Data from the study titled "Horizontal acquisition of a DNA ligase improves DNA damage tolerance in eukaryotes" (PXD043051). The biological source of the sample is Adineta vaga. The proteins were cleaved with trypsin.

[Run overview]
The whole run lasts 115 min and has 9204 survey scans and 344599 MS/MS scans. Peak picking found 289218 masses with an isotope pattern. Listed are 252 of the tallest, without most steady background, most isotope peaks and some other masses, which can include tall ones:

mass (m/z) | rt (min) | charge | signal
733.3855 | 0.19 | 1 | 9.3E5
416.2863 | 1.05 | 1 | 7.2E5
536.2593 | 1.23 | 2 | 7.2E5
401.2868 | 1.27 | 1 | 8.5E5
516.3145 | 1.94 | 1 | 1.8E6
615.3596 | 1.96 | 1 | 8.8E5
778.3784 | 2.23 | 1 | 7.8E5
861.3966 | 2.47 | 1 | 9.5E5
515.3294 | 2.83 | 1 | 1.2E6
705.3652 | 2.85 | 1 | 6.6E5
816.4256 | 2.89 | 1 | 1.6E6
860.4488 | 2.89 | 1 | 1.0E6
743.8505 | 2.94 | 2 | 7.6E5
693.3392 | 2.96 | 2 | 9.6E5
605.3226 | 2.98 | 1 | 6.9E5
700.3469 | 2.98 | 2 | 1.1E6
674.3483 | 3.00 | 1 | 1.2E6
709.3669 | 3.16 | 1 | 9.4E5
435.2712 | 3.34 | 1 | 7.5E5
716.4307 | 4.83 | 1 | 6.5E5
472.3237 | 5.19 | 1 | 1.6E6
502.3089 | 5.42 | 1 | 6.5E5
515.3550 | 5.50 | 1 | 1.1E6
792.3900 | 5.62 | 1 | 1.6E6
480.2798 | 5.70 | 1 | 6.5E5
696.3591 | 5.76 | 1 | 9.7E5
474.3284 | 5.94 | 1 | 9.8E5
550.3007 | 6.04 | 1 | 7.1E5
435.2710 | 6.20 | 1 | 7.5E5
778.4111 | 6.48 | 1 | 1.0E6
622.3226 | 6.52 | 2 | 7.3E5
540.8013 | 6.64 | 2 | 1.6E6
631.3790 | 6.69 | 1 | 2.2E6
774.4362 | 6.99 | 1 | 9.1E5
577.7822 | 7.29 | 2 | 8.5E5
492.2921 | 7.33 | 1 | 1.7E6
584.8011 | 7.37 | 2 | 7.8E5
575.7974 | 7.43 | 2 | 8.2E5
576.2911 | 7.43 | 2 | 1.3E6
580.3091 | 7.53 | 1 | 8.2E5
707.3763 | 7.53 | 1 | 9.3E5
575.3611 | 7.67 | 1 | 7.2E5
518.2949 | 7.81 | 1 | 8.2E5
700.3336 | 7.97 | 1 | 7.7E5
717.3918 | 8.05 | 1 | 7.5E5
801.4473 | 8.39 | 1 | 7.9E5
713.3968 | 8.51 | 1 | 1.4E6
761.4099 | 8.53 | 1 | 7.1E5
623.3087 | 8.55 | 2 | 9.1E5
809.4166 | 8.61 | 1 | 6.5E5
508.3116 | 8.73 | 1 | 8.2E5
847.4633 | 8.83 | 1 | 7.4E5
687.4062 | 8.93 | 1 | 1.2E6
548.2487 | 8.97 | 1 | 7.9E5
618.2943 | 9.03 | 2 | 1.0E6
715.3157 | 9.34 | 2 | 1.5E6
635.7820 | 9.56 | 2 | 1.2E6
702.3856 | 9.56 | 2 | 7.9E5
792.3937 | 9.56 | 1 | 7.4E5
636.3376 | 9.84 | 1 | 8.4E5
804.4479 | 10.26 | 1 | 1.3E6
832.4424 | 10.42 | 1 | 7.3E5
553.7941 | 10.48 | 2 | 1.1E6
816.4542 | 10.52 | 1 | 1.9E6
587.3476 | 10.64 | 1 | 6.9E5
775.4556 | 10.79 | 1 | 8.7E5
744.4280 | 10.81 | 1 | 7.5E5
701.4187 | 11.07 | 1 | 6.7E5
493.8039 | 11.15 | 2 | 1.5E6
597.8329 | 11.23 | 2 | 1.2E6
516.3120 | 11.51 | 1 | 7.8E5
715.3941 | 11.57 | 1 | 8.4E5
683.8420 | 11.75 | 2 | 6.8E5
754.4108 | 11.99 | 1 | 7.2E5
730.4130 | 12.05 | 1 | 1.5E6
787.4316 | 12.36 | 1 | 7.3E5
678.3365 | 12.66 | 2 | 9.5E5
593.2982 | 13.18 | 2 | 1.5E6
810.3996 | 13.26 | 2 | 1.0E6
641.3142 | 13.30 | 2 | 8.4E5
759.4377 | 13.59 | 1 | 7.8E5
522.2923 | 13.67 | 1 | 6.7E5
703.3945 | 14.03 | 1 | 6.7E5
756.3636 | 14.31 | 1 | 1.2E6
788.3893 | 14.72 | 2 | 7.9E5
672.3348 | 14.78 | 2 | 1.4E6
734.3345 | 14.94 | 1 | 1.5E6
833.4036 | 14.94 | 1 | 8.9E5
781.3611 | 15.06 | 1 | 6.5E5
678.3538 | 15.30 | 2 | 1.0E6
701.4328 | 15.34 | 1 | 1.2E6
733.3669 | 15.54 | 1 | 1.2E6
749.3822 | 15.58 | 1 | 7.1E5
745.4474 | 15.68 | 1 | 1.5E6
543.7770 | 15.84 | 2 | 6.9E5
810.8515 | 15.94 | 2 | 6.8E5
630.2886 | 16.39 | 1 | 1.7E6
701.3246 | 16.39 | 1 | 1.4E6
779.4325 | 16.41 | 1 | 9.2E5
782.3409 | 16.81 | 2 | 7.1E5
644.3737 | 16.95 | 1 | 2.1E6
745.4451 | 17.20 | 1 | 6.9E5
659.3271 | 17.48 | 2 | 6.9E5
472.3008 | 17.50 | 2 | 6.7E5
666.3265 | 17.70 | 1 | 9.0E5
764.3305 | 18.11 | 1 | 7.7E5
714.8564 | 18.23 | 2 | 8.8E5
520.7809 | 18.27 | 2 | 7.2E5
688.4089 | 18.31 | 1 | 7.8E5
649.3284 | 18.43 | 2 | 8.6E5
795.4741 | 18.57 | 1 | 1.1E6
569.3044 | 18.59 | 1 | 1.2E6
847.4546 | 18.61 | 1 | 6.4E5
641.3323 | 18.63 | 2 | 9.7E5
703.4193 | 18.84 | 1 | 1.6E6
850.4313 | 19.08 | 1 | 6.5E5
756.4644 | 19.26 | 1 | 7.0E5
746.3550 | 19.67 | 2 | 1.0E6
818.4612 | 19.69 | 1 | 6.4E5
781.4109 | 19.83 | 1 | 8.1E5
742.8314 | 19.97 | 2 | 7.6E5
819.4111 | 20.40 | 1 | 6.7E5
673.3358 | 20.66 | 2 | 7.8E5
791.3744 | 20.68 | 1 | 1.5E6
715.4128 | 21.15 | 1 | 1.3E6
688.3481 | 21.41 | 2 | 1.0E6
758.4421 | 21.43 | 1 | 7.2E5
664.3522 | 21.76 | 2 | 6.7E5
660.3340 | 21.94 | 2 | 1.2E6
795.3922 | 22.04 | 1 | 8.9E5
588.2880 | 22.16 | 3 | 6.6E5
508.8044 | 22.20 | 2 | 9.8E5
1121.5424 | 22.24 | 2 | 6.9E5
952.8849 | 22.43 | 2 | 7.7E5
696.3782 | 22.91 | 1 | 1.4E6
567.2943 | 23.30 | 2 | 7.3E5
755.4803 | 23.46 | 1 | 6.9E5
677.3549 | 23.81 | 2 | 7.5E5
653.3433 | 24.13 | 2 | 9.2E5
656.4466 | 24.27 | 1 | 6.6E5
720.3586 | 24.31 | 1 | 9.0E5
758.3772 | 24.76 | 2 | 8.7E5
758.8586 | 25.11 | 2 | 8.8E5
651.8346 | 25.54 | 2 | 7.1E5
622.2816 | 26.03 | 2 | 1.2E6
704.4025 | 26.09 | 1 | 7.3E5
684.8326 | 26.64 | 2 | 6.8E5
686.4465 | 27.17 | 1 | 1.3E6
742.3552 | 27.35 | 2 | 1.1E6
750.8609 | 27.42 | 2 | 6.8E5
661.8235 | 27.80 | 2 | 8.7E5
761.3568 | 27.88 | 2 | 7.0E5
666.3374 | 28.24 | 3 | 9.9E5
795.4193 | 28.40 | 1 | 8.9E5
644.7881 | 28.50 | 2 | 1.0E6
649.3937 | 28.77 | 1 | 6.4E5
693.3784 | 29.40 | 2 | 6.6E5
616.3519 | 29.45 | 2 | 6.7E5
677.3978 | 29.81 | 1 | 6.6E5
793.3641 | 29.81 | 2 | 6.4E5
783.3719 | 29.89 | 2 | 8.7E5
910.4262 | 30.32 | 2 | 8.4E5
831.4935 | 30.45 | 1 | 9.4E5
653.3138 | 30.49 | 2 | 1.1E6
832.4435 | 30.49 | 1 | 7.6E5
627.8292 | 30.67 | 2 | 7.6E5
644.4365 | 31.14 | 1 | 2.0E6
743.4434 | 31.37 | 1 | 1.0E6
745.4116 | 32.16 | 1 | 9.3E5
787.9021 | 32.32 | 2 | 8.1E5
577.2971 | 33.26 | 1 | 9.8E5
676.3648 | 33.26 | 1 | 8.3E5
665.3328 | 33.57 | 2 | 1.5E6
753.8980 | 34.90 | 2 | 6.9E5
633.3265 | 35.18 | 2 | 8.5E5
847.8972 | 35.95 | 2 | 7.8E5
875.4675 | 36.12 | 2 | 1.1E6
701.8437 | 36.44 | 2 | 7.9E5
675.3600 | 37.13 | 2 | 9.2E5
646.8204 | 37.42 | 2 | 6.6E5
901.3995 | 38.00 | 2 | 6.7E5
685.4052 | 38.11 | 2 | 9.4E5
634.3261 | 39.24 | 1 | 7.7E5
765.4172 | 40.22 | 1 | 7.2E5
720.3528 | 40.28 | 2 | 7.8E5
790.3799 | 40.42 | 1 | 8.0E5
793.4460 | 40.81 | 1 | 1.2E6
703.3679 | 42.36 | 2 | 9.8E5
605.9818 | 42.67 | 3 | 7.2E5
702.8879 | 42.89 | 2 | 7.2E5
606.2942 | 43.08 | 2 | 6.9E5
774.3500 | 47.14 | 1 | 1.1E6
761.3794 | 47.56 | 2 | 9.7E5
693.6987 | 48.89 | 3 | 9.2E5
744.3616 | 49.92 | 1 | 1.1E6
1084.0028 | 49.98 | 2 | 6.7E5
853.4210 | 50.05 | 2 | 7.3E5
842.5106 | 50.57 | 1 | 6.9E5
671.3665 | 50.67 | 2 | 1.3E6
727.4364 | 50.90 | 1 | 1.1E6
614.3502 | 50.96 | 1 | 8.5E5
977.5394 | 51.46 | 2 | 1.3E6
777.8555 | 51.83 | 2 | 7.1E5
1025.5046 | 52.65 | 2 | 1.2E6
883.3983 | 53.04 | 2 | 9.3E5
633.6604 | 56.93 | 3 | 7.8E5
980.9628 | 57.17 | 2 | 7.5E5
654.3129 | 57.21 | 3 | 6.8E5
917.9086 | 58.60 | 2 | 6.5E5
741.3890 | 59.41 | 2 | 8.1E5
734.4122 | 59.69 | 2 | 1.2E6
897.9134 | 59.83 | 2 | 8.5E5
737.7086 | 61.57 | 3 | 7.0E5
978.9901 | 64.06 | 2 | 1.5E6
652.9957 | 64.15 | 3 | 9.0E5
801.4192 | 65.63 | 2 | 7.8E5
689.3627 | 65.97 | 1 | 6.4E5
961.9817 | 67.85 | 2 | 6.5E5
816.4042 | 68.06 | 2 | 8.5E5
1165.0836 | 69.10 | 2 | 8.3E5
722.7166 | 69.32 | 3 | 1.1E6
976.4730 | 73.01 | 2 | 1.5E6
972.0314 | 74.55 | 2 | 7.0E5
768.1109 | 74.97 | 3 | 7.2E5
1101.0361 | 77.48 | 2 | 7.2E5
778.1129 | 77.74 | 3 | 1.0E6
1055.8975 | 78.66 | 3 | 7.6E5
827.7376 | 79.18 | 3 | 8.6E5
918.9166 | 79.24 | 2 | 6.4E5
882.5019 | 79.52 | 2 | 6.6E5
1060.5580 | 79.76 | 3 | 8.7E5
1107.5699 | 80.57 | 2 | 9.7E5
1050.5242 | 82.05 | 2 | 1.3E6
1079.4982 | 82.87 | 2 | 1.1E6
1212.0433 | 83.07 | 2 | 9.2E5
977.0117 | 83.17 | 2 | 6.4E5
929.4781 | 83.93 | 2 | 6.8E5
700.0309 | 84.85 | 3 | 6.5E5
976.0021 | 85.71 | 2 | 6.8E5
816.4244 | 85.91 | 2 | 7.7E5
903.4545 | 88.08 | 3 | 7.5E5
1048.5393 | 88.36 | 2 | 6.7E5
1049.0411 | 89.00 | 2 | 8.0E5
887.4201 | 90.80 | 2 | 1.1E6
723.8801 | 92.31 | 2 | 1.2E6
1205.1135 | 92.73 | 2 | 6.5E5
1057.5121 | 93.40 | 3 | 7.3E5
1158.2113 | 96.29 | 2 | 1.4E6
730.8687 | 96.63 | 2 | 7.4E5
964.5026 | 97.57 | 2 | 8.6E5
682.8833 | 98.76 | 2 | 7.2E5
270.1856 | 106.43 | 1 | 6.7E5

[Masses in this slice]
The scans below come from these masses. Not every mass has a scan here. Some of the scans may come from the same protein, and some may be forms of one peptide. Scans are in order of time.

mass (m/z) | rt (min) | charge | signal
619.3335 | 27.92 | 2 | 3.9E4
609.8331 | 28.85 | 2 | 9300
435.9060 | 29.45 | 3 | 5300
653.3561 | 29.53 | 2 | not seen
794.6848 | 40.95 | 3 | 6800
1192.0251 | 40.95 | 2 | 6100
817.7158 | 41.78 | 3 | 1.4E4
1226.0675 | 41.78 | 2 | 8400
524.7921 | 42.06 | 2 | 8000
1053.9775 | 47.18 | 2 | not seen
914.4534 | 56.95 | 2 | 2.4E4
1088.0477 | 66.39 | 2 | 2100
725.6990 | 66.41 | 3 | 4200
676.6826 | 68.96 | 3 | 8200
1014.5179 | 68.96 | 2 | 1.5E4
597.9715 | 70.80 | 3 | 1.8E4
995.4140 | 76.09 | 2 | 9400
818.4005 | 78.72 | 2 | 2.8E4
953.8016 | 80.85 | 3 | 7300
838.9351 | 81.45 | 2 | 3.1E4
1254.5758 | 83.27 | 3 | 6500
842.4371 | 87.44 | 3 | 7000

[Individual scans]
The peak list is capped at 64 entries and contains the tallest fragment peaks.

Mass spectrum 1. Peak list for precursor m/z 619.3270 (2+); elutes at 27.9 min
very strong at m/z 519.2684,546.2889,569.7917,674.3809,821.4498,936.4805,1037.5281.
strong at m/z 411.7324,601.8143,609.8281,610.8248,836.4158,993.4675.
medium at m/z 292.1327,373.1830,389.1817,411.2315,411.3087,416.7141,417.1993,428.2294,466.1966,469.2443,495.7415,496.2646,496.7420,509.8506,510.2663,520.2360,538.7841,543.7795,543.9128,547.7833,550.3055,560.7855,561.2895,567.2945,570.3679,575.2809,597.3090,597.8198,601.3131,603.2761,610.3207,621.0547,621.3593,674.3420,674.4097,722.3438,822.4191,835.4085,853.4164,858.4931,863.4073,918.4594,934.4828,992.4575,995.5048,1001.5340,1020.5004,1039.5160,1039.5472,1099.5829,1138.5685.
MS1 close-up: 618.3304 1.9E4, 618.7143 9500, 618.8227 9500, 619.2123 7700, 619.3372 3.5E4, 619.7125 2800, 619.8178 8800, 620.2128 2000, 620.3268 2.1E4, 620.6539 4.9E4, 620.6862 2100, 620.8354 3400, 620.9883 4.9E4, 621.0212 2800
Top hit: VTTDFKEIER
Certainty: almost certain, 99%
From: Arf-GAP domain-containing protein (EDS130_LOCUS30272, A0A815G7E1, Adineta ricciae)
Fragment matches:
411.2315,y6++
417.1993,b4
510.2663,y8-H2O++
519.2684,y8++
546.2889,y4
560.7855,y9-H2O++
569.7917,y9++
610.3207,precursor-H2O++
674.3809,y5
821.4498,y6
934.4828,b8
936.4805,y7
1020.5004,y8-NH3
1037.5281,y8
1138.5685,y9

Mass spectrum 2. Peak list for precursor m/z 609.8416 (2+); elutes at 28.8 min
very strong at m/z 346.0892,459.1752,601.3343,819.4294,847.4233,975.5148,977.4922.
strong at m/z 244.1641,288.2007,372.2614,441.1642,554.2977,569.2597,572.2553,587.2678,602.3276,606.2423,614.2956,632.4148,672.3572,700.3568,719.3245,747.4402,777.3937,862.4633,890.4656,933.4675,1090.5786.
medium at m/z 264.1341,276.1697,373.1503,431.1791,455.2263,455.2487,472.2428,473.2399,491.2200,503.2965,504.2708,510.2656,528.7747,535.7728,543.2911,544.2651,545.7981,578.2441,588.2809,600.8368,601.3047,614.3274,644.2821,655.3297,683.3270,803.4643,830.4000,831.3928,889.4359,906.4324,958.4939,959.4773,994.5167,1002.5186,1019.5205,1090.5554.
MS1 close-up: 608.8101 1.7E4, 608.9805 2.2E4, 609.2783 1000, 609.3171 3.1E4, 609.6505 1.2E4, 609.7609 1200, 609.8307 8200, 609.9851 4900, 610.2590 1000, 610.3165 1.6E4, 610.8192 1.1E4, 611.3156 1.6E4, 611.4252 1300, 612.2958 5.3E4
Top hit: KLDDDLFKPK
Certainty: almost certain, 99%
From: Arf-GAP domain-containing protein (EDS130_LOCUS30272, A0A815G7E1, Adineta ricciae)
Fragment matches:
244.1641,y2
276.1697,int(FK)
346.0892,int(DDD)
372.2614,y3
459.1752,int(LDDD)
472.2428,b4
545.7981,y9++
569.2597,b5-H2O
587.2678,b5
600.8368,precursor-H2O++
601.3343,precursor-NH3++
632.4148,y5
672.3572,a6
683.3270,b6-NH3
700.3568,b6
747.4402,y6
819.4294,a7
830.4000,b7-NH3
847.4233,b7
862.4633,y7
958.4939,b8-NH3
959.4773,y8-H2O
975.5148,b8
977.4922,y8
1090.5786,y9

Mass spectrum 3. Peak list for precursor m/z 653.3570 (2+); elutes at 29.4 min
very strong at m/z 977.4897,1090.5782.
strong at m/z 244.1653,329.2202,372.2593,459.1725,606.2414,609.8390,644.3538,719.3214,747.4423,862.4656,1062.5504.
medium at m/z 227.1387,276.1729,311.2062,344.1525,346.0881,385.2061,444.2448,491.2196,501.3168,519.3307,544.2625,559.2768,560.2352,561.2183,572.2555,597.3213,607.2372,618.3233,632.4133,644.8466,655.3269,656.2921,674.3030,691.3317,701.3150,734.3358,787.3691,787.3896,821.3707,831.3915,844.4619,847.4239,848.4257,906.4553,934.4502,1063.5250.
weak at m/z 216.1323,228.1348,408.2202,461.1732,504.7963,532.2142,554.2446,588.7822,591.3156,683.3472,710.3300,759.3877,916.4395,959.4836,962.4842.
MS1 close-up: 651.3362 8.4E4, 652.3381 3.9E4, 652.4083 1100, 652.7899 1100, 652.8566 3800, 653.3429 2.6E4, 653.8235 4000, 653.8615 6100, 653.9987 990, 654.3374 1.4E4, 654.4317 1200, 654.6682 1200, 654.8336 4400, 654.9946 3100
Relative to scan 2, the neutral mass is about 87.03 Da heavier. Recurring here: that scan's y2, y3, y5, y6, y7, y8 and y9. Moved by the same mass: that scan's b4 to 559.2768 (b5 here), b5 to 674.3030 (b6 here), b6 to 787.3896 (b7 here), b7 to 934.4502 (b8 here), b8 to 1062.5504 (b9 here).
Top hit: SKLDDDLFKPK
Certainty: almost certain, 99%
From: a variant or close relative of Arf-GAP domain-containing protein (EDS130_LOCUS30272, A0A815G7E1, Adineta ricciae)
Fragment matches:
216.1323,b2
227.1387,y2-NH3
244.1653,y2
276.1729,int(FK)
311.2062,b3-H2O
329.2202,b3
346.0881,int(DDD)
372.2593,y3
444.2448,b4
459.1725,int(LDDD)
501.3168,y4-H2O
519.3307,y4
559.2768,b5
609.8390,y10++
632.4133,y5
644.3538,precursor-H2O++
644.8466,precursor-NH3++
656.2921,b6-H2O
674.3030,b6
747.4423,y6
759.3877,a7
787.3896,b7
844.4619,y7-H2O
862.4656,y7
906.4553,a8
916.4395,b8-H2O
934.4502,b8
959.4836,y8-H2O
977.4897,y8
1062.5504,b9
1090.5782,y9

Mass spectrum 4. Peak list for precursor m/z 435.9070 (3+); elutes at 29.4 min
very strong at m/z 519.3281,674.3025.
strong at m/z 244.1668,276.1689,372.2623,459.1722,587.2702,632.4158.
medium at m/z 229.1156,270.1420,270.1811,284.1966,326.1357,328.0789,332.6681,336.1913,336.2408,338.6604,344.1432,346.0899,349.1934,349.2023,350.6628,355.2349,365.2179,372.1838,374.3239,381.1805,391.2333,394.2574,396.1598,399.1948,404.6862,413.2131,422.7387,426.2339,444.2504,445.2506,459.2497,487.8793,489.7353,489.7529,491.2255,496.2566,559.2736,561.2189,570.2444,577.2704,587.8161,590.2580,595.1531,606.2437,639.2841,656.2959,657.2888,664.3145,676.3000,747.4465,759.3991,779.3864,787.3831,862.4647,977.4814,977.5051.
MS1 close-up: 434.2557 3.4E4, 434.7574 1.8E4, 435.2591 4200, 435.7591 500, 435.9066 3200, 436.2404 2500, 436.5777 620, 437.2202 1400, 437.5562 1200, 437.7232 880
The same neutral mass as scan 3, at another charge and at about the same time. Shared peaks include scan 3's b7, y2, y3, y4, y5, y6, y7 and y8.
Top hit: SKLDDDLFKPK
Certainty: almost certain, 99%
From: a variant or close relative of Arf-GAP domain-containing protein (EDS130_LOCUS30272, A0A815G7E1, Adineta ricciae)
Fragment matches:
244.1668,y2
346.0899,int(DDD)
355.2349,y3-NH3
365.2179,y6-H2O++
372.2623,y3
422.7387,y7-H2O++
426.2339,b4-H2O
444.2504,b4
459.1722,int(LDDD)
519.3281,y4
559.2736,b5
632.4158,y5
656.2959,b6-H2O
674.3025,b6
747.4465,y6
787.3831,b7
862.4647,y7
977.5051,y8

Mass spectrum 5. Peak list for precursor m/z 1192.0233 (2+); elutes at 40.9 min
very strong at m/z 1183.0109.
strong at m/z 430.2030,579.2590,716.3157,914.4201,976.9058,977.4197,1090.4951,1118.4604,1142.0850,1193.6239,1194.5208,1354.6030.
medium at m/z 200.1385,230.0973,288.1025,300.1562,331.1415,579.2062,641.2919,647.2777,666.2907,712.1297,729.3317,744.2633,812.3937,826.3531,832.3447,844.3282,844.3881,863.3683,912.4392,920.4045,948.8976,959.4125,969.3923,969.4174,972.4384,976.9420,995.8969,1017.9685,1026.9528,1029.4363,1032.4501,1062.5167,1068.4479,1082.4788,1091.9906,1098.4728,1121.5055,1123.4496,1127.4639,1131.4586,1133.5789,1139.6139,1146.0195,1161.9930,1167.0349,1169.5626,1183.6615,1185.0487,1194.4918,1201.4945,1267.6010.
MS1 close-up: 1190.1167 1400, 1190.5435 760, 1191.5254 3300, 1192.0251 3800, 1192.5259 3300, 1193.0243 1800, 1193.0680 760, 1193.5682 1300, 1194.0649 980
Top hit: AM[+15.9949]QVGGNANADAFFQQHGC[+57.0215]NTK picked at isotope +1
Certainty: about even, 50%
Alternatives: AM[+15.9949]QVGGN[+0.9840]ANADAFFQQHGC[+57.0215]NTK - less likely, 10%; AM[+15.9949]QVGGNAN[+0.9840]ADAFFQQHGC[+57.0215]NTK - less likely, 10%; AMQVGGNANADAFFQQH[+15.9949]GC[+57.0215]NTK picked at isotope +1 - less likely, 5%; other - less likely, 25%
From: Arf-GAP domain-containing protein (EDS130_LOCUS30272, A0A815G7E1, Adineta ricciae), if the peptide is right
Fragment matches under the best match:
579.2590,y5
716.3157,y6
826.3531,y7-H2O
844.3881,y7
972.4384,y8
1082.4788,y20++
1098.4728,b12-H2O
1118.4604,b21++
1183.0109,precursor-NH3++

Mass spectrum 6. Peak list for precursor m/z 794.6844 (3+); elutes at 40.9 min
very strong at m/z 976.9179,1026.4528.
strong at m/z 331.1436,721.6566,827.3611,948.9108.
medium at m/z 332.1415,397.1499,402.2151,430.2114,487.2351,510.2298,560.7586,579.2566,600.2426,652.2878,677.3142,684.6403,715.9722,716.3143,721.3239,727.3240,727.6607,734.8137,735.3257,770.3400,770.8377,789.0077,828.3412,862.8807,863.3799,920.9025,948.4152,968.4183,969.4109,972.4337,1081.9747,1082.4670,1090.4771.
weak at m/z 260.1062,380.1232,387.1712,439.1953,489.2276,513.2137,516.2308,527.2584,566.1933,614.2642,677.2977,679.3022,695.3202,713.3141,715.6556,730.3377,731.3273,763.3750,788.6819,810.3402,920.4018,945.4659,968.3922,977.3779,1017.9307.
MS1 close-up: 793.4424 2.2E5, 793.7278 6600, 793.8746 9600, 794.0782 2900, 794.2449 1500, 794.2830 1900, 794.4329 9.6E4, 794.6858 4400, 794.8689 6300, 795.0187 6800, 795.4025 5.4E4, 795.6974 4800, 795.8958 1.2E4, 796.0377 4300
Top hit: no confident match

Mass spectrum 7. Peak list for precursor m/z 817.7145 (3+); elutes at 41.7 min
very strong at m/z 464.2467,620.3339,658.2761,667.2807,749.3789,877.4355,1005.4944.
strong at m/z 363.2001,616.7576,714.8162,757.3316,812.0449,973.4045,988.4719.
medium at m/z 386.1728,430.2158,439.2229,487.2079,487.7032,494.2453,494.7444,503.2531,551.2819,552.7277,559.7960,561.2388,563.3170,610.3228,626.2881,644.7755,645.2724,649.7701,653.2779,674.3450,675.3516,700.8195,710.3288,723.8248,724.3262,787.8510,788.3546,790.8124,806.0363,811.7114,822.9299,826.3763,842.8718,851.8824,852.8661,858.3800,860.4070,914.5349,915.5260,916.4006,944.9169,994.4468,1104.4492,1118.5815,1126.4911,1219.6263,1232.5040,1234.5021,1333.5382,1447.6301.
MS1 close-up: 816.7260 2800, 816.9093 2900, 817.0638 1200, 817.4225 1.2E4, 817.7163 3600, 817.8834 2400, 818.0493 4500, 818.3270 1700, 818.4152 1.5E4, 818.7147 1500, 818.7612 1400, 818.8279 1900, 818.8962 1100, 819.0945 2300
Top hit: SGVSHSAMTDMQTIQQEGVTSTR
Certainty: almost certain, 99%
From: Arf-GAP domain-containing protein (EDS130_LOCUS30272, A0A815G7E1, Adineta ricciae)
Fragment matches:
363.2001,y3
430.2158,y8-H2O++
439.2229,y8++
464.2467,y4
487.2079,b10++
494.2453,y9-H2O++
494.7444,y9-NH3++
503.2531,y9++
551.2819,y10-NH3++
552.7277,b11++
559.7960,y10++
563.3170,y5
610.3228,y11++
616.7576,b12++
620.3339,y6
626.2881,b7
658.2761,b13-H2O++
667.2807,b13++
674.3450,y12++
714.8162,b14-H2O++
723.8248,b14++
724.3262,b14++ iso1
749.3789,y7
757.3316,b8
787.8510,b15++
788.3546,b15++ iso1
811.7114,precursor-H2O+++
812.0449,precursor-NH3+++
842.8718,b16-H2O++
851.8824,b16++
858.3800,b9
860.4070,y8-NH3
877.4355,y8
916.4006,b17++
944.9169,b18++
973.4045,b10
988.4719,y9-NH3
994.4468,b19++
1005.4944,y9
1104.4492,b11
1118.5815,y10
1219.6263,y11
1232.5040,b12
1333.5382,b13

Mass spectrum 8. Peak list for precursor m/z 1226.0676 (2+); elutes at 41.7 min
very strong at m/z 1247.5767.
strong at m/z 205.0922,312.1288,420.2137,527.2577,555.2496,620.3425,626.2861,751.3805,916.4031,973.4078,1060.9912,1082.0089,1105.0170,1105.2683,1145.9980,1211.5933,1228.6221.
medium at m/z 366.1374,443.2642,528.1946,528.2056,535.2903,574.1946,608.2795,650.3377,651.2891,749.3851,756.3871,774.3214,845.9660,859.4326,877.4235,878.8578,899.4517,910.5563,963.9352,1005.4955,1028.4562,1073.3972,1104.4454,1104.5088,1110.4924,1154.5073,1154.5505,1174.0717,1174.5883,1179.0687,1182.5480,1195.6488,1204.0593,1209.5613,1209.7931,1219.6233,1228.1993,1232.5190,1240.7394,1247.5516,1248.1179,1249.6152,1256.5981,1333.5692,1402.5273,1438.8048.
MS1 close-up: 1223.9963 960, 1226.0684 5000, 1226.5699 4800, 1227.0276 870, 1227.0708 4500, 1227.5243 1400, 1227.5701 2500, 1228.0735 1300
The same neutral mass as scan 7, at another charge and at about the same time. Shared peaks include scan 7's b11, b12, b17++, y6, y7, y8, y9 and y11.
Top hit: SGVSHSAMTDMQTIQQEGVTSTR
Certainty: almost certain, 99%
From: Arf-GAP domain-containing protein (EDS130_LOCUS30272, A0A815G7E1, Adineta ricciae)
Fragment matches:
312.1288,int(SHS)
527.2577,a6
555.2496,b6
608.2795,b7-H2O
620.3425,y6
626.2861,b7
749.3851,y7
859.4326,y8-H2O
877.4235,y8
916.4031,b17++
973.4078,b10
1005.4955,y9
1060.9912,y19++
1104.4454,b11
1104.5088,y20++
1105.0170,y20++ iso1
1182.5480,y22++
1219.6233,y11
1232.5190,b12
1333.5692,b13

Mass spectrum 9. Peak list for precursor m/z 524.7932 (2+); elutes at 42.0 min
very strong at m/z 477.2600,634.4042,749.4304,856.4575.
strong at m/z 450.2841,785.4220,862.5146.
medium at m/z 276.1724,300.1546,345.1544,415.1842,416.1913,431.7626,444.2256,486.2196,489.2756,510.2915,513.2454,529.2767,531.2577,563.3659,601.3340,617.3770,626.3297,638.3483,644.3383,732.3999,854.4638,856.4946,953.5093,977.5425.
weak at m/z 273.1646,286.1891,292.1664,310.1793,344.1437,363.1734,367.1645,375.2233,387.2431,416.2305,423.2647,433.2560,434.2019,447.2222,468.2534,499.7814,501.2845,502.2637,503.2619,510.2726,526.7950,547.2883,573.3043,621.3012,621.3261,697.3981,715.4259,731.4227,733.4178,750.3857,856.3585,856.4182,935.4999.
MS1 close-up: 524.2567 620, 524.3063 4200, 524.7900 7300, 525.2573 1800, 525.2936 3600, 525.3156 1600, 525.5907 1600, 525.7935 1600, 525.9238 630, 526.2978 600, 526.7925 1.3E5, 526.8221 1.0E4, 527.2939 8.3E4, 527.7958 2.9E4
Top hit: ADIDAIFKR
Certainty: almost certain, 99%
From: Arf-GAP domain-containing protein (EDS130_LOCUS30272, A0A815G7E1, Adineta ricciae)
Fragment matches:
276.1724,int(FK)
286.1891,y2-NH3
300.1546,b3
344.1437,int(DID)
375.2233,y6++
415.1842,b4
431.7626,y7++
433.2560,y3-NH3
447.2222,int(DAIF)
450.2841,y3
486.2196,b5
489.2756,y8++
563.3659,y4
617.3770,y5-NH3
634.4042,y5
731.4227,y6-H2O
732.3999,y6-NH3
749.4304,y6
856.4575,b8-H2O
862.5146,y7
977.5425,y8

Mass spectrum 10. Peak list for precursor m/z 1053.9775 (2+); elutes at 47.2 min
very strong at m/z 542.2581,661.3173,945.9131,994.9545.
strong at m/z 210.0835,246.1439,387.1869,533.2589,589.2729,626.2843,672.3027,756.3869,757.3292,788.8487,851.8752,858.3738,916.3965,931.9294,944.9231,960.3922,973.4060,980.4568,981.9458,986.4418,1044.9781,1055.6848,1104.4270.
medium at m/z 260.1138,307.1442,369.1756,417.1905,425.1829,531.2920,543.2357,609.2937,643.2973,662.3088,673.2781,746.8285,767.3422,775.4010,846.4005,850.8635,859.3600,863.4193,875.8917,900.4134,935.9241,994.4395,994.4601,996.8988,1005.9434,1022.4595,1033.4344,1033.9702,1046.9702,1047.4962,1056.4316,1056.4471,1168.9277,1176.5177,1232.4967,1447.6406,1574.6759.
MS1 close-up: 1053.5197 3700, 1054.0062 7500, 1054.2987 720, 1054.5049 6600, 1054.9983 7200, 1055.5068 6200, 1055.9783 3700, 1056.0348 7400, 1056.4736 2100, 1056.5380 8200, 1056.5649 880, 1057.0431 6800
Against scan 8, this peptide measures about 344.18 Da lighter. The peaks in common include scan 8's b7, b10, b11, b12 and b17++. Moved by the same mass: scan 8's y9 to 661.3173 (y6 here).
Top hit: SGVSHSAMTDMQTIQQEGVT
Certainty: almost certain, 99%
From: Arf-GAP domain-containing protein (EDS130_LOCUS30272, A0A815G7E1, Adineta ricciae)
Fragment matches:
387.1869,y4-H2O
533.2589,y5
626.2843,b7
643.2973,y6-H2O
661.3173,y6
756.3869,y7-H2O
757.3292,b8
851.8752,b16++
858.3738,b9
916.3965,b17++
944.9231,b18++
973.4060,b10
981.9458,y18++
994.4395,b19++
1044.9781,precursor-H2O++
1104.4270,b11
1232.4967,b12
1574.6759,b15

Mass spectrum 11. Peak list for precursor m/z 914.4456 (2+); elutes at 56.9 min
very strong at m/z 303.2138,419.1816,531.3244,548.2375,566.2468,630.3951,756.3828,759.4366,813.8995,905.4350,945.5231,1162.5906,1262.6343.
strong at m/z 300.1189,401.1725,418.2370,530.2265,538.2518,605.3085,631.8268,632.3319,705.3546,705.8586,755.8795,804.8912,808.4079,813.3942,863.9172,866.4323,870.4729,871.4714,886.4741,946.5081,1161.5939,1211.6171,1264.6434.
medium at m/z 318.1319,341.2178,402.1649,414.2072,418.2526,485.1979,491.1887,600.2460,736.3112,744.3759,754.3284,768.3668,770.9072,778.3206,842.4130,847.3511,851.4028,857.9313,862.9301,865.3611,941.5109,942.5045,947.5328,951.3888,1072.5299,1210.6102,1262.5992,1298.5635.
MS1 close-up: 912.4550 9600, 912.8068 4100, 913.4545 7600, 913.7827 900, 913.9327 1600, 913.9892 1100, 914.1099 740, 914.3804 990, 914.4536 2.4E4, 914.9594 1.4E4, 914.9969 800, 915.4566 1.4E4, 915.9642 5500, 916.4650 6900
Top hit: NTDTFSSEWEVIDRK picked at isotope +1
Certainty: highly likely, 85%
Alternatives: other - less likely, 15%
From: Arf-GAP domain-containing protein (EDS130_LOCUS30272, A0A815G7E1, Adineta ricciae)
Fragment matches:
300.1189,int(TDT-H2O)
303.2138,y2
318.1319,int(TDT)
418.2370,y3
531.3244,y4
630.3951,y5
759.4366,y6
945.5231,y7
1161.5939,y9
1162.5906,y9 iso1

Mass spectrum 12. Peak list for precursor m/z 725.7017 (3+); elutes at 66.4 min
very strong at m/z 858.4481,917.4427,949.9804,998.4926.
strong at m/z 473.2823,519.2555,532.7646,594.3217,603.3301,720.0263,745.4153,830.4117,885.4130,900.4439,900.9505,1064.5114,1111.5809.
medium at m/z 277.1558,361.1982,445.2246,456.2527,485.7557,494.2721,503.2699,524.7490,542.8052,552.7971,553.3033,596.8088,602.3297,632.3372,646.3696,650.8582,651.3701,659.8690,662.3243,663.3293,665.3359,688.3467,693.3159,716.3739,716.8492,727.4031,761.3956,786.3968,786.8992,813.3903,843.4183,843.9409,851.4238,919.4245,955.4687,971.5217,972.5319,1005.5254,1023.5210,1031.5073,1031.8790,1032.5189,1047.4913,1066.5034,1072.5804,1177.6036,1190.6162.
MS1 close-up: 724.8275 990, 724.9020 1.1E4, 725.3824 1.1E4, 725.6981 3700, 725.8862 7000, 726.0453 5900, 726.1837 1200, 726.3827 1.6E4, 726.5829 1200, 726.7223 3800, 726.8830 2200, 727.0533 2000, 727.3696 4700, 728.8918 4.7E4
Top hit: IELNHDYILFSNNEQGLR
Certainty: almost certain, 99%
From: Uncharacterized protein (BJG266_LOCUS11993, A0A814BJK1, Adineta steineri)
Fragment matches:
456.2527,y4-NH3
473.2823,y4
532.7646,y9++
602.3297,y5
716.3739,y6
720.0263,precursor-NH3+++
813.3903,y7-NH3
830.4117,y7
885.4130,b7
917.4427,y8
998.4926,b8
1031.5073,y17++
1047.4913,y9-NH3
1064.5114,y9
1111.5809,b9
1177.6036,y10

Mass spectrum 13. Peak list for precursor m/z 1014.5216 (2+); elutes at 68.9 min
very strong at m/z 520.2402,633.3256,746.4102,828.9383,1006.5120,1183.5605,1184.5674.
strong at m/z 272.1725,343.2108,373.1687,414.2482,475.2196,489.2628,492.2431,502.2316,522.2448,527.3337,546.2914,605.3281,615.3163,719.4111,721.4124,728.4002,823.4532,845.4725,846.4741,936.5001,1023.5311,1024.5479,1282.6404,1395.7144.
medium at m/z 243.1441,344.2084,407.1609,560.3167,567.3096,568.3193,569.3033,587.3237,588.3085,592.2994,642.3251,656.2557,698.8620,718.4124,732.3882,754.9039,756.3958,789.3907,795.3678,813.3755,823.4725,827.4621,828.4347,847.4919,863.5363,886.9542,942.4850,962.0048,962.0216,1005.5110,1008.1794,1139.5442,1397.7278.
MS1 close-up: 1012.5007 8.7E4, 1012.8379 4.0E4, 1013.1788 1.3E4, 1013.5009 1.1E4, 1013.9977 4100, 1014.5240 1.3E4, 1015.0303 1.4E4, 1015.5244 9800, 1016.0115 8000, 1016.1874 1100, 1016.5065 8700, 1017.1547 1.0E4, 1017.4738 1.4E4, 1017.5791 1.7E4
Top hit: SGIDFLLVC[+57.0215]SNTGHIAAPR
Certainty: almost certain, 99%
From: HMG box domain-containing protein (JYZ213_LOCUS904, A0A813MWQ3, Adineta steineri)
Fragment matches:
272.1725,y2
343.2108,y3
373.1687,b4
414.2482,y4
492.2431,a5
502.2316,b5-H2O
520.2402,b5
527.3337,y5
605.3281,a6
615.3163,b6-H2O
633.3256,b6
718.4124,a7
721.4124,y7
728.4002,b7-H2O
746.4102,b7
754.9039,y14++
827.4621,b8-H2O
828.4347,y15++
845.4725,b8
936.5001,y9
942.4850,y17++
962.0048,y18-H2O++
1005.5110,b9
1006.5120,y10-NH3
1023.5311,y10
1183.5605,y11
1184.5674,y11 iso1
1282.6404,y12
1395.7144,y13

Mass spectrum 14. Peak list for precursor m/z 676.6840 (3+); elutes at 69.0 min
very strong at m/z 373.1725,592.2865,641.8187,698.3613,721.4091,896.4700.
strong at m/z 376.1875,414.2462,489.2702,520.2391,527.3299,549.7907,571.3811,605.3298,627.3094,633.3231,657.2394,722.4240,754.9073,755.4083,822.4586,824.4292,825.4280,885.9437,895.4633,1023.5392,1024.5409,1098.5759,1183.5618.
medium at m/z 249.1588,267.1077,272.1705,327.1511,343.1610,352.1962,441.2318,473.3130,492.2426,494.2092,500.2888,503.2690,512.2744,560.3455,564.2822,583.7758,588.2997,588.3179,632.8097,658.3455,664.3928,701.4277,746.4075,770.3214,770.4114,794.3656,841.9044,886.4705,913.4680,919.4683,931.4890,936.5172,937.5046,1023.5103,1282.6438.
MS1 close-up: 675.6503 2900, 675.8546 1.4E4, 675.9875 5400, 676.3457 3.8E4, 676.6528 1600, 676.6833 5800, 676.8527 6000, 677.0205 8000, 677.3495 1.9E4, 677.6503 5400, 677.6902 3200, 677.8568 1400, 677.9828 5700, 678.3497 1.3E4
The same neutral mass as scan 13, at another charge and at about the same time. Recurring here: that scan's y2, y4, y5, y7, y10, y11, y12 and y14++.
Top hit: SGIDFLLVC[+57.0215]SNTGHIAAPR
Certainty: almost certain, 99%
From: HMG box domain-containing protein (JYZ213_LOCUS904, A0A813MWQ3, Adineta steineri)
Fragment matches:
272.1705,y2
373.1725,b4
376.1875,int(IDF)
414.2462,y4
473.3130,int(FLLV)
489.2702,int(IDFL)
492.2426,a5
503.2690,y10-H2O++
512.2744,y10++
520.2391,b5
527.3299,y5
583.7758,y11-NH3++
592.2865,y11++
605.3298,a6
632.8097,y12-H2O++
633.3231,b6
641.8187,y12++
664.3928,y6
698.3613,y13++
721.4091,y7
746.4075,b7
754.9073,y14++
755.4083,y14++ iso1
822.4586,y8
885.9437,y16++
919.4683,y9-NH3
1023.5392,y10
1024.5409,y10 iso1
1183.5618,y11
1282.6438,y12

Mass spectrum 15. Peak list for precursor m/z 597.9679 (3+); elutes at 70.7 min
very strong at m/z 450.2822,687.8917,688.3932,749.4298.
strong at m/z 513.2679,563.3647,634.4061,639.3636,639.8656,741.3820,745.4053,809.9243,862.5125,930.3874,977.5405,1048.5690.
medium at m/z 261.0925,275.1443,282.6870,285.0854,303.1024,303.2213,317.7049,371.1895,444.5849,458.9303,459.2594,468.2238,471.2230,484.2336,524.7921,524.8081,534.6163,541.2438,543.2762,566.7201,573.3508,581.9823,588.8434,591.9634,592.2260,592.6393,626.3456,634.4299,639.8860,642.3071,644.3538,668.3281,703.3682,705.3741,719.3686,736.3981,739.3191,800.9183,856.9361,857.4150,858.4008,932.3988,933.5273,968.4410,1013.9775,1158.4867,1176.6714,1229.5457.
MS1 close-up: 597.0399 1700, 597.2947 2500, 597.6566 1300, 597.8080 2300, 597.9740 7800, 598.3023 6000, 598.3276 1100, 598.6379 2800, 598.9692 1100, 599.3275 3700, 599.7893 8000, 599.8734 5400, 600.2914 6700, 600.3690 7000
Against scan 9, the neutral mass is about 743.31 Da heavier. The peaks in common include scan 9's y3, y4, y5, y6, y7 and y8. Shifted by that mass: that scan's b4 to 1158.4867 (b10 here).
Top hit: [+27.9949]-MEEPTKADIDAIFKR
Certainty: more likely than not, 75%
Alternatives: other - less likely, 25%
From: Arf-GAP domain-containing protein (EDS130_LOCUS30272, A0A815G7E1, Adineta ricciae), if the peptide is right
Fragment matches:
261.0925,a2
317.7049,y5++
450.2822,y3
458.9303,y12+++
513.2679,int(PTKAD)
524.7921,y9++
563.3647,y4
588.8434,y10++
591.9634,precursor-H2O+++
626.3456,int(PTKADI)
634.4061,y5
639.3636,y11++
639.8656,y11++ iso1
687.8917,y12++
749.4298,y6
862.5125,y7
930.3874,b8
977.5405,y8
1048.5690,y9
1158.4867,b10
1176.6714,y10

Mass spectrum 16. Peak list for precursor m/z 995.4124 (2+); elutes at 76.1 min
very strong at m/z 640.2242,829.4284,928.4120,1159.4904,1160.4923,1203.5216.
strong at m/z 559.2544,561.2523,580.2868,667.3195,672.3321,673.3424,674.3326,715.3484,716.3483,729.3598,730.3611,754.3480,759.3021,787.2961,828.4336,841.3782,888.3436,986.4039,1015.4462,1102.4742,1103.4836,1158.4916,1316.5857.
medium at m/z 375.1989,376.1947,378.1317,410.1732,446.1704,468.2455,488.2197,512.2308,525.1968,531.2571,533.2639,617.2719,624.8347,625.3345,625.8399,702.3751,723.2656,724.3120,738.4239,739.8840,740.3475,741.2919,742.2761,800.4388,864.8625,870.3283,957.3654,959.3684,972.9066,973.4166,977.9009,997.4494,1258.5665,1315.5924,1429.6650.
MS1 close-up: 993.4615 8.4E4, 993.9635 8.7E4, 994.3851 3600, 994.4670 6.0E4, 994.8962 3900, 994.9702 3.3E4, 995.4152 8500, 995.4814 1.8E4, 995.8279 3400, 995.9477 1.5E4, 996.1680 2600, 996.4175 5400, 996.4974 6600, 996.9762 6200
Top hit: DFFDDFTSSSSSSGFNSR
Certainty: almost certain, 99%
From: Arf-GAP domain-containing protein (EDS130_LOCUS30272, A0A815G7E1, Adineta ricciae)
Fragment matches:
376.1947,y3
378.1317,int(FDD)
410.1732,b3
525.1968,b4
580.2868,y5
640.2242,b5
667.3195,y6
724.3120,y14-H2O++
754.3480,y7
759.3021,a6
787.2961,b6
841.3782,y8
870.3283,b7-H2O
888.3436,b7
928.4120,y9
957.3654,b8-H2O
986.4039,precursor-H2O++
997.4494,y10-H2O
1015.4462,y10
1102.4742,y11
1103.4836,y11 iso1
1203.5216,y12

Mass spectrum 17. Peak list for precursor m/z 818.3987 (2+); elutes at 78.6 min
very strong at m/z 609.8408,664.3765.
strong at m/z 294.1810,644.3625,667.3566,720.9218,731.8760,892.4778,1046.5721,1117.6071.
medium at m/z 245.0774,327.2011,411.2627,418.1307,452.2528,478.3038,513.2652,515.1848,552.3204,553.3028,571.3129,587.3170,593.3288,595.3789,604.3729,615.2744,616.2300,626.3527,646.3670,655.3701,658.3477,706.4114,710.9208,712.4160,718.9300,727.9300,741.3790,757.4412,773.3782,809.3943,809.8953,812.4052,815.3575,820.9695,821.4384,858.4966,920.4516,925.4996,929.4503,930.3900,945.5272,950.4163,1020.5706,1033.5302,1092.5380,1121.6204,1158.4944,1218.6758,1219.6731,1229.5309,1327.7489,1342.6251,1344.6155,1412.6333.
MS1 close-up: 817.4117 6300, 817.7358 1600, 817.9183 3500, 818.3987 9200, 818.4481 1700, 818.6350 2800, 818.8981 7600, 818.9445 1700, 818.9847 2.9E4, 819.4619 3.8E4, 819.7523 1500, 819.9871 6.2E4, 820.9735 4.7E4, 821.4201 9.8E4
Top hit: [+27.9949]-MEEPTKADIDAIFK
Certainty: about even, 60%
Alternatives: other - about even, 40%
From: Arf-GAP domain-containing protein (EDS130_LOCUS30272, A0A815G7E1, Adineta ricciae), if the peptide is right
Fragment matches:
294.1810,y2
327.2011,int(PTK)
418.1307,b3
478.3038,y4
513.2652,int(PTKAD)
515.1848,b4
593.3288,y5
609.8408,y11++
615.2744,b11++
616.2300,b5
626.3527,int(PTKADI)
706.4114,y6
809.3943,precursor-H2O++
809.8953,precursor-NH3++
815.3575,b7
821.4384,y7
892.4778,y8
930.3900,b8
1020.5706,y9
1121.6204,y10
1158.4944,b10
1218.6758,y11
1229.5309,b11
1342.6251,b12

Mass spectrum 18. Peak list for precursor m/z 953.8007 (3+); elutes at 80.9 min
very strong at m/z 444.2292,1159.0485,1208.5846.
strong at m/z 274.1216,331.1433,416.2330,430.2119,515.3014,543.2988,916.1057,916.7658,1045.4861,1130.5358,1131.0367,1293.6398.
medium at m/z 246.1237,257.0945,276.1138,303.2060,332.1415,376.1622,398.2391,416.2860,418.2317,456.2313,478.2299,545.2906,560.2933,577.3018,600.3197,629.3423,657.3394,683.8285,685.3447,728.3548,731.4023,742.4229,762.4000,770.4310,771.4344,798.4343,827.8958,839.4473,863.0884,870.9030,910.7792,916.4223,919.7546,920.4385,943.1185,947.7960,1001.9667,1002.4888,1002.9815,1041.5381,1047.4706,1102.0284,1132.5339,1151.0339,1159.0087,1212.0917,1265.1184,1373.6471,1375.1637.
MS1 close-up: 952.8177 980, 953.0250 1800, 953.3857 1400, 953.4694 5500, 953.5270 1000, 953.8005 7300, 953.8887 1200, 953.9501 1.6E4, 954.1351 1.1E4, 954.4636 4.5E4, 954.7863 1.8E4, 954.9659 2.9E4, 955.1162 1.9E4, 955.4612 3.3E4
Top hit: VC[+71.0371]GIVGGLSYVSTADYYNQMNHLVGK
Certainty: more likely than not, 75%
Alternatives: other - less likely, 25%
From: HMG box domain-containing protein (JYZ213_LOCUS904, A0A813MWQ3, Adineta steineri), if the peptide is right
Fragment matches:
246.1237,a2
274.1216,b2
303.2060,y3
331.1433,b3
416.2330,a4
416.2860,y4
444.2292,b4
515.3014,a5
543.2988,b5
600.3197,b6
629.3423,a7
657.3394,b7
683.8285,y11++
742.4229,a8
770.4310,b8
798.4343,y7
839.4473,b9-H2O
870.9030,y15++
920.4385,y16++
947.7960,precursor-H2O+++
1001.9667,y17++
1045.4861,y18++
1102.0284,y19++
1130.5358,y20++
1131.0367,y20++ iso1
1159.0485,y21++
1208.5846,y22++
1265.1184,y23++
1293.6398,y24++

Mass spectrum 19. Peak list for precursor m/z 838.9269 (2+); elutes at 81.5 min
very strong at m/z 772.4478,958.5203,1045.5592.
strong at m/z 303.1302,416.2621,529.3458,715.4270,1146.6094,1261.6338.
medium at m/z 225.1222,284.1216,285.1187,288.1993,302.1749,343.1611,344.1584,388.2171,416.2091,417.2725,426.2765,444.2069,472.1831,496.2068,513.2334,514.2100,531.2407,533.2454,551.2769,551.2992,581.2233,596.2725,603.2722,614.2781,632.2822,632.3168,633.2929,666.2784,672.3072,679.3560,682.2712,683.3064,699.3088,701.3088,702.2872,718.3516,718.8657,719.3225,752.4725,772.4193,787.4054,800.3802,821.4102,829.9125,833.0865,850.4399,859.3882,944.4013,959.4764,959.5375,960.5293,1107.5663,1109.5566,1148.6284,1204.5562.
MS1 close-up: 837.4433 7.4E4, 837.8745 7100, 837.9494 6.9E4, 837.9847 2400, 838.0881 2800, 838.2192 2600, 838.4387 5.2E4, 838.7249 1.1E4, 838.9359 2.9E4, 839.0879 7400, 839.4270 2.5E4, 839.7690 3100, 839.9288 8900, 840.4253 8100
Top hit: STNLDTSWGWLQLR
Certainty: almost certain, 99%
From: Arf-GAP domain-containing protein (EDS130_LOCUS30272, A0A815G7E1, Adineta ricciae)
Fragment matches:
285.1187,b3-H2O
288.1993,y2
303.1302,b3
343.1611,int(NLD)
388.2171,a4
416.2091,b4
416.2621,y3
444.2069,int(TNLD)
513.2334,b5-H2O
514.2100,b5-NH3
529.3458,y4
531.2407,b5
614.2781,b6-H2O
632.2822,b6
679.3560,y11-NH3++
701.3088,b7-H2O
702.2872,b7-NH3
715.4270,y5
719.3225,b7
772.4478,y6
829.9125,precursor-H2O++
958.5203,y7
1045.5592,y8
1146.6094,y9
1261.6338,y10

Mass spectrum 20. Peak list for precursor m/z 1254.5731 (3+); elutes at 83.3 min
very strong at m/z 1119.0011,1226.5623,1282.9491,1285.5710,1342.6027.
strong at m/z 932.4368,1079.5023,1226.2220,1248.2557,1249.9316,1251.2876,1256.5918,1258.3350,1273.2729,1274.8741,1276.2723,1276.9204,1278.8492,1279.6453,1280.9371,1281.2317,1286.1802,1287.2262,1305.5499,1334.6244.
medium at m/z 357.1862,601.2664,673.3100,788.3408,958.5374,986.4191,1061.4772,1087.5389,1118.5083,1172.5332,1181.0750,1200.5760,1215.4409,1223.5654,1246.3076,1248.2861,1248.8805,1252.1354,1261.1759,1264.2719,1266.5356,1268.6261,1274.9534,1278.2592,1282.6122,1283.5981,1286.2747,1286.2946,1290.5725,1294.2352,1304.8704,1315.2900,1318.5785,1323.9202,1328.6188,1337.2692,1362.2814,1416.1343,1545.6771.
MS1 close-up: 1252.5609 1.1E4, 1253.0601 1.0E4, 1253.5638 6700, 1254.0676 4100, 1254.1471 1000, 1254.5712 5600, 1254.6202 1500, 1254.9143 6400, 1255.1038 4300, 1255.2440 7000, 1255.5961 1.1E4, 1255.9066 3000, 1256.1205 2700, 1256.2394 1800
Top hit: unidentified

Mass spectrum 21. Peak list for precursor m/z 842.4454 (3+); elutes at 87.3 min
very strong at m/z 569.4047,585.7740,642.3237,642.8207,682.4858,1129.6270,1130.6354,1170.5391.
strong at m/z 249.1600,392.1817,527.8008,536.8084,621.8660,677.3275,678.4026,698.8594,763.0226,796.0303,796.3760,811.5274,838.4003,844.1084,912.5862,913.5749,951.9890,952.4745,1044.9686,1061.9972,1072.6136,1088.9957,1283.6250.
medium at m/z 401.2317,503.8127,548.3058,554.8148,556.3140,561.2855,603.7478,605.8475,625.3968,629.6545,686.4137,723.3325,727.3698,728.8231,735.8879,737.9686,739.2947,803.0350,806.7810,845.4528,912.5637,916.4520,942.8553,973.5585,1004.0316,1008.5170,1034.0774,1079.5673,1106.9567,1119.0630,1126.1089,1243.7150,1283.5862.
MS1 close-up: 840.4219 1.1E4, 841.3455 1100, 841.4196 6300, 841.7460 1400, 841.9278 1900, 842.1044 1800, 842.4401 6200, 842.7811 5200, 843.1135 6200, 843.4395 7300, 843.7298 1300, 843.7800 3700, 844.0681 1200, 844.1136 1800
Top hit: LYNEEHVEGVILGC[+57.0215]TEIPLLVK
Certainty: highly likely, 90%
From: a variant or close relative of HMG box domain-containing protein (JYZ213_LOCUS904, A0A813MWQ3, Adineta steineri)
Fragment matches:
249.1600,a2
527.8008,y9-H2O++
536.8084,y9++
556.3140,y10-H2O++
569.4047,y5
585.7740,b10++
621.8660,y11++
642.3237,b11++
642.8207,b11++ iso1
678.4026,y12++
682.4858,y6
698.8594,b12++
727.3698,b13++
811.5274,y7
912.5862,y8
1072.6136,y9
1129.6270,y10
1130.6354,y10 iso1
1170.5391,b10
1283.6250,b11

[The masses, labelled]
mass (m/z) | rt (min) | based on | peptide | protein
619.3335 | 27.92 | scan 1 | VTTDFKEIER | Arf-GAP domain-containing protein (A0A815G7E1)
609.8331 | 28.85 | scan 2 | KLDDDLFKPK | Arf-GAP domain-containing protein (A0A815G7E1)
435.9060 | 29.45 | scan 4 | SKLDDDLFKPK | a variant or close relative of Arf-GAP domain-containing protein (A0A815G7E1)
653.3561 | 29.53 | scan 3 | SKLDDDLFKPK | a variant or close relative of Arf-GAP domain-containing protein (A0A815G7E1)
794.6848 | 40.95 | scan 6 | unlabelled | -
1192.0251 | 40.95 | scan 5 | AM[+15.9949]QVGGNANADAFFQQHGC[+57.0215]NTK picked at isotope +1 (uncertain) | Arf-GAP domain-containing protein (A0A815G7E1), if the peptide is right
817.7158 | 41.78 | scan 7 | SGVSHSAMTDMQTIQQEGVTSTR | Arf-GAP domain-containing protein (A0A815G7E1)
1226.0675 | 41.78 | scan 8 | SGVSHSAMTDMQTIQQEGVTSTR | Arf-GAP domain-containing protein (A0A815G7E1)
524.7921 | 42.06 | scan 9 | ADIDAIFKR | Arf-GAP domain-containing protein (A0A815G7E1)
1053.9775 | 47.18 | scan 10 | SGVSHSAMTDMQTIQQEGVT | Arf-GAP domain-containing protein (A0A815G7E1)
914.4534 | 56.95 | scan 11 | NTDTFSSEWEVIDRK picked at isotope +1 | Arf-GAP domain-containing protein (A0A815G7E1)
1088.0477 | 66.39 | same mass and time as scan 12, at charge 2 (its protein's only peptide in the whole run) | IELNHDYILFSNNEQGLR | Uncharacterized protein (A0A814BJK1) (rests on one peptide)
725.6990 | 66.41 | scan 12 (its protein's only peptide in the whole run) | IELNHDYILFSNNEQGLR | Uncharacterized protein (A0A814BJK1) (rests on one peptide)
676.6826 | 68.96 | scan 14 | SGIDFLLVC[+57.0215]SNTGHIAAPR | HMG box domain-containing protein (A0A813MWQ3)
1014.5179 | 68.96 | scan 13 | SGIDFLLVC[+57.0215]SNTGHIAAPR | HMG box domain-containing protein (A0A813MWQ3)
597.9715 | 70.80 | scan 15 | [+27.9949]-MEEPTKADIDAIFKR (uncertain) | Arf-GAP domain-containing protein (A0A815G7E1), if the peptide is right
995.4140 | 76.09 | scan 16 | DFFDDFTSSSSSSGFNSR | Arf-GAP domain-containing protein (A0A815G7E1)
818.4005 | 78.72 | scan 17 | [+27.9949]-MEEPTKADIDAIFK (uncertain) | Arf-GAP domain-containing protein (A0A815G7E1), if the peptide is right
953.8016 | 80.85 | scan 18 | VC[+71.0371]GIVGGLSYVSTADYYNQMNHLVGK (uncertain) | HMG box domain-containing protein (A0A813MWQ3), if the peptide is right
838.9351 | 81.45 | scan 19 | STNLDTSWGWLQLR | Arf-GAP domain-containing protein (A0A815G7E1)
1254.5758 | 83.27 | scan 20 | unlabelled | -
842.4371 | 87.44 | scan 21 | LYNEEHVEGVILGC[+57.0215]TEIPLLVK | a variant or close relative of HMG box domain-containing protein (A0A813MWQ3)

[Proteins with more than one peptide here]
- Scans 1, 2, 3, 4, 7, 8, 9, 10, 11, 16 and 19: 9 peptides of Arf-GAP domain-containing protein (EDS130_LOCUS30272, A0A815G7E1, Adineta ricciae) or of its close relatives. Scans 5, 15 and 17 may belong here too.
- Scans 13, 14 and 21: 2 peptides of HMG box domain-containing protein (JYZ213_LOCUS904, A0A813MWQ3, Adineta steineri) or of its close relatives. Scan 18 may belong here too.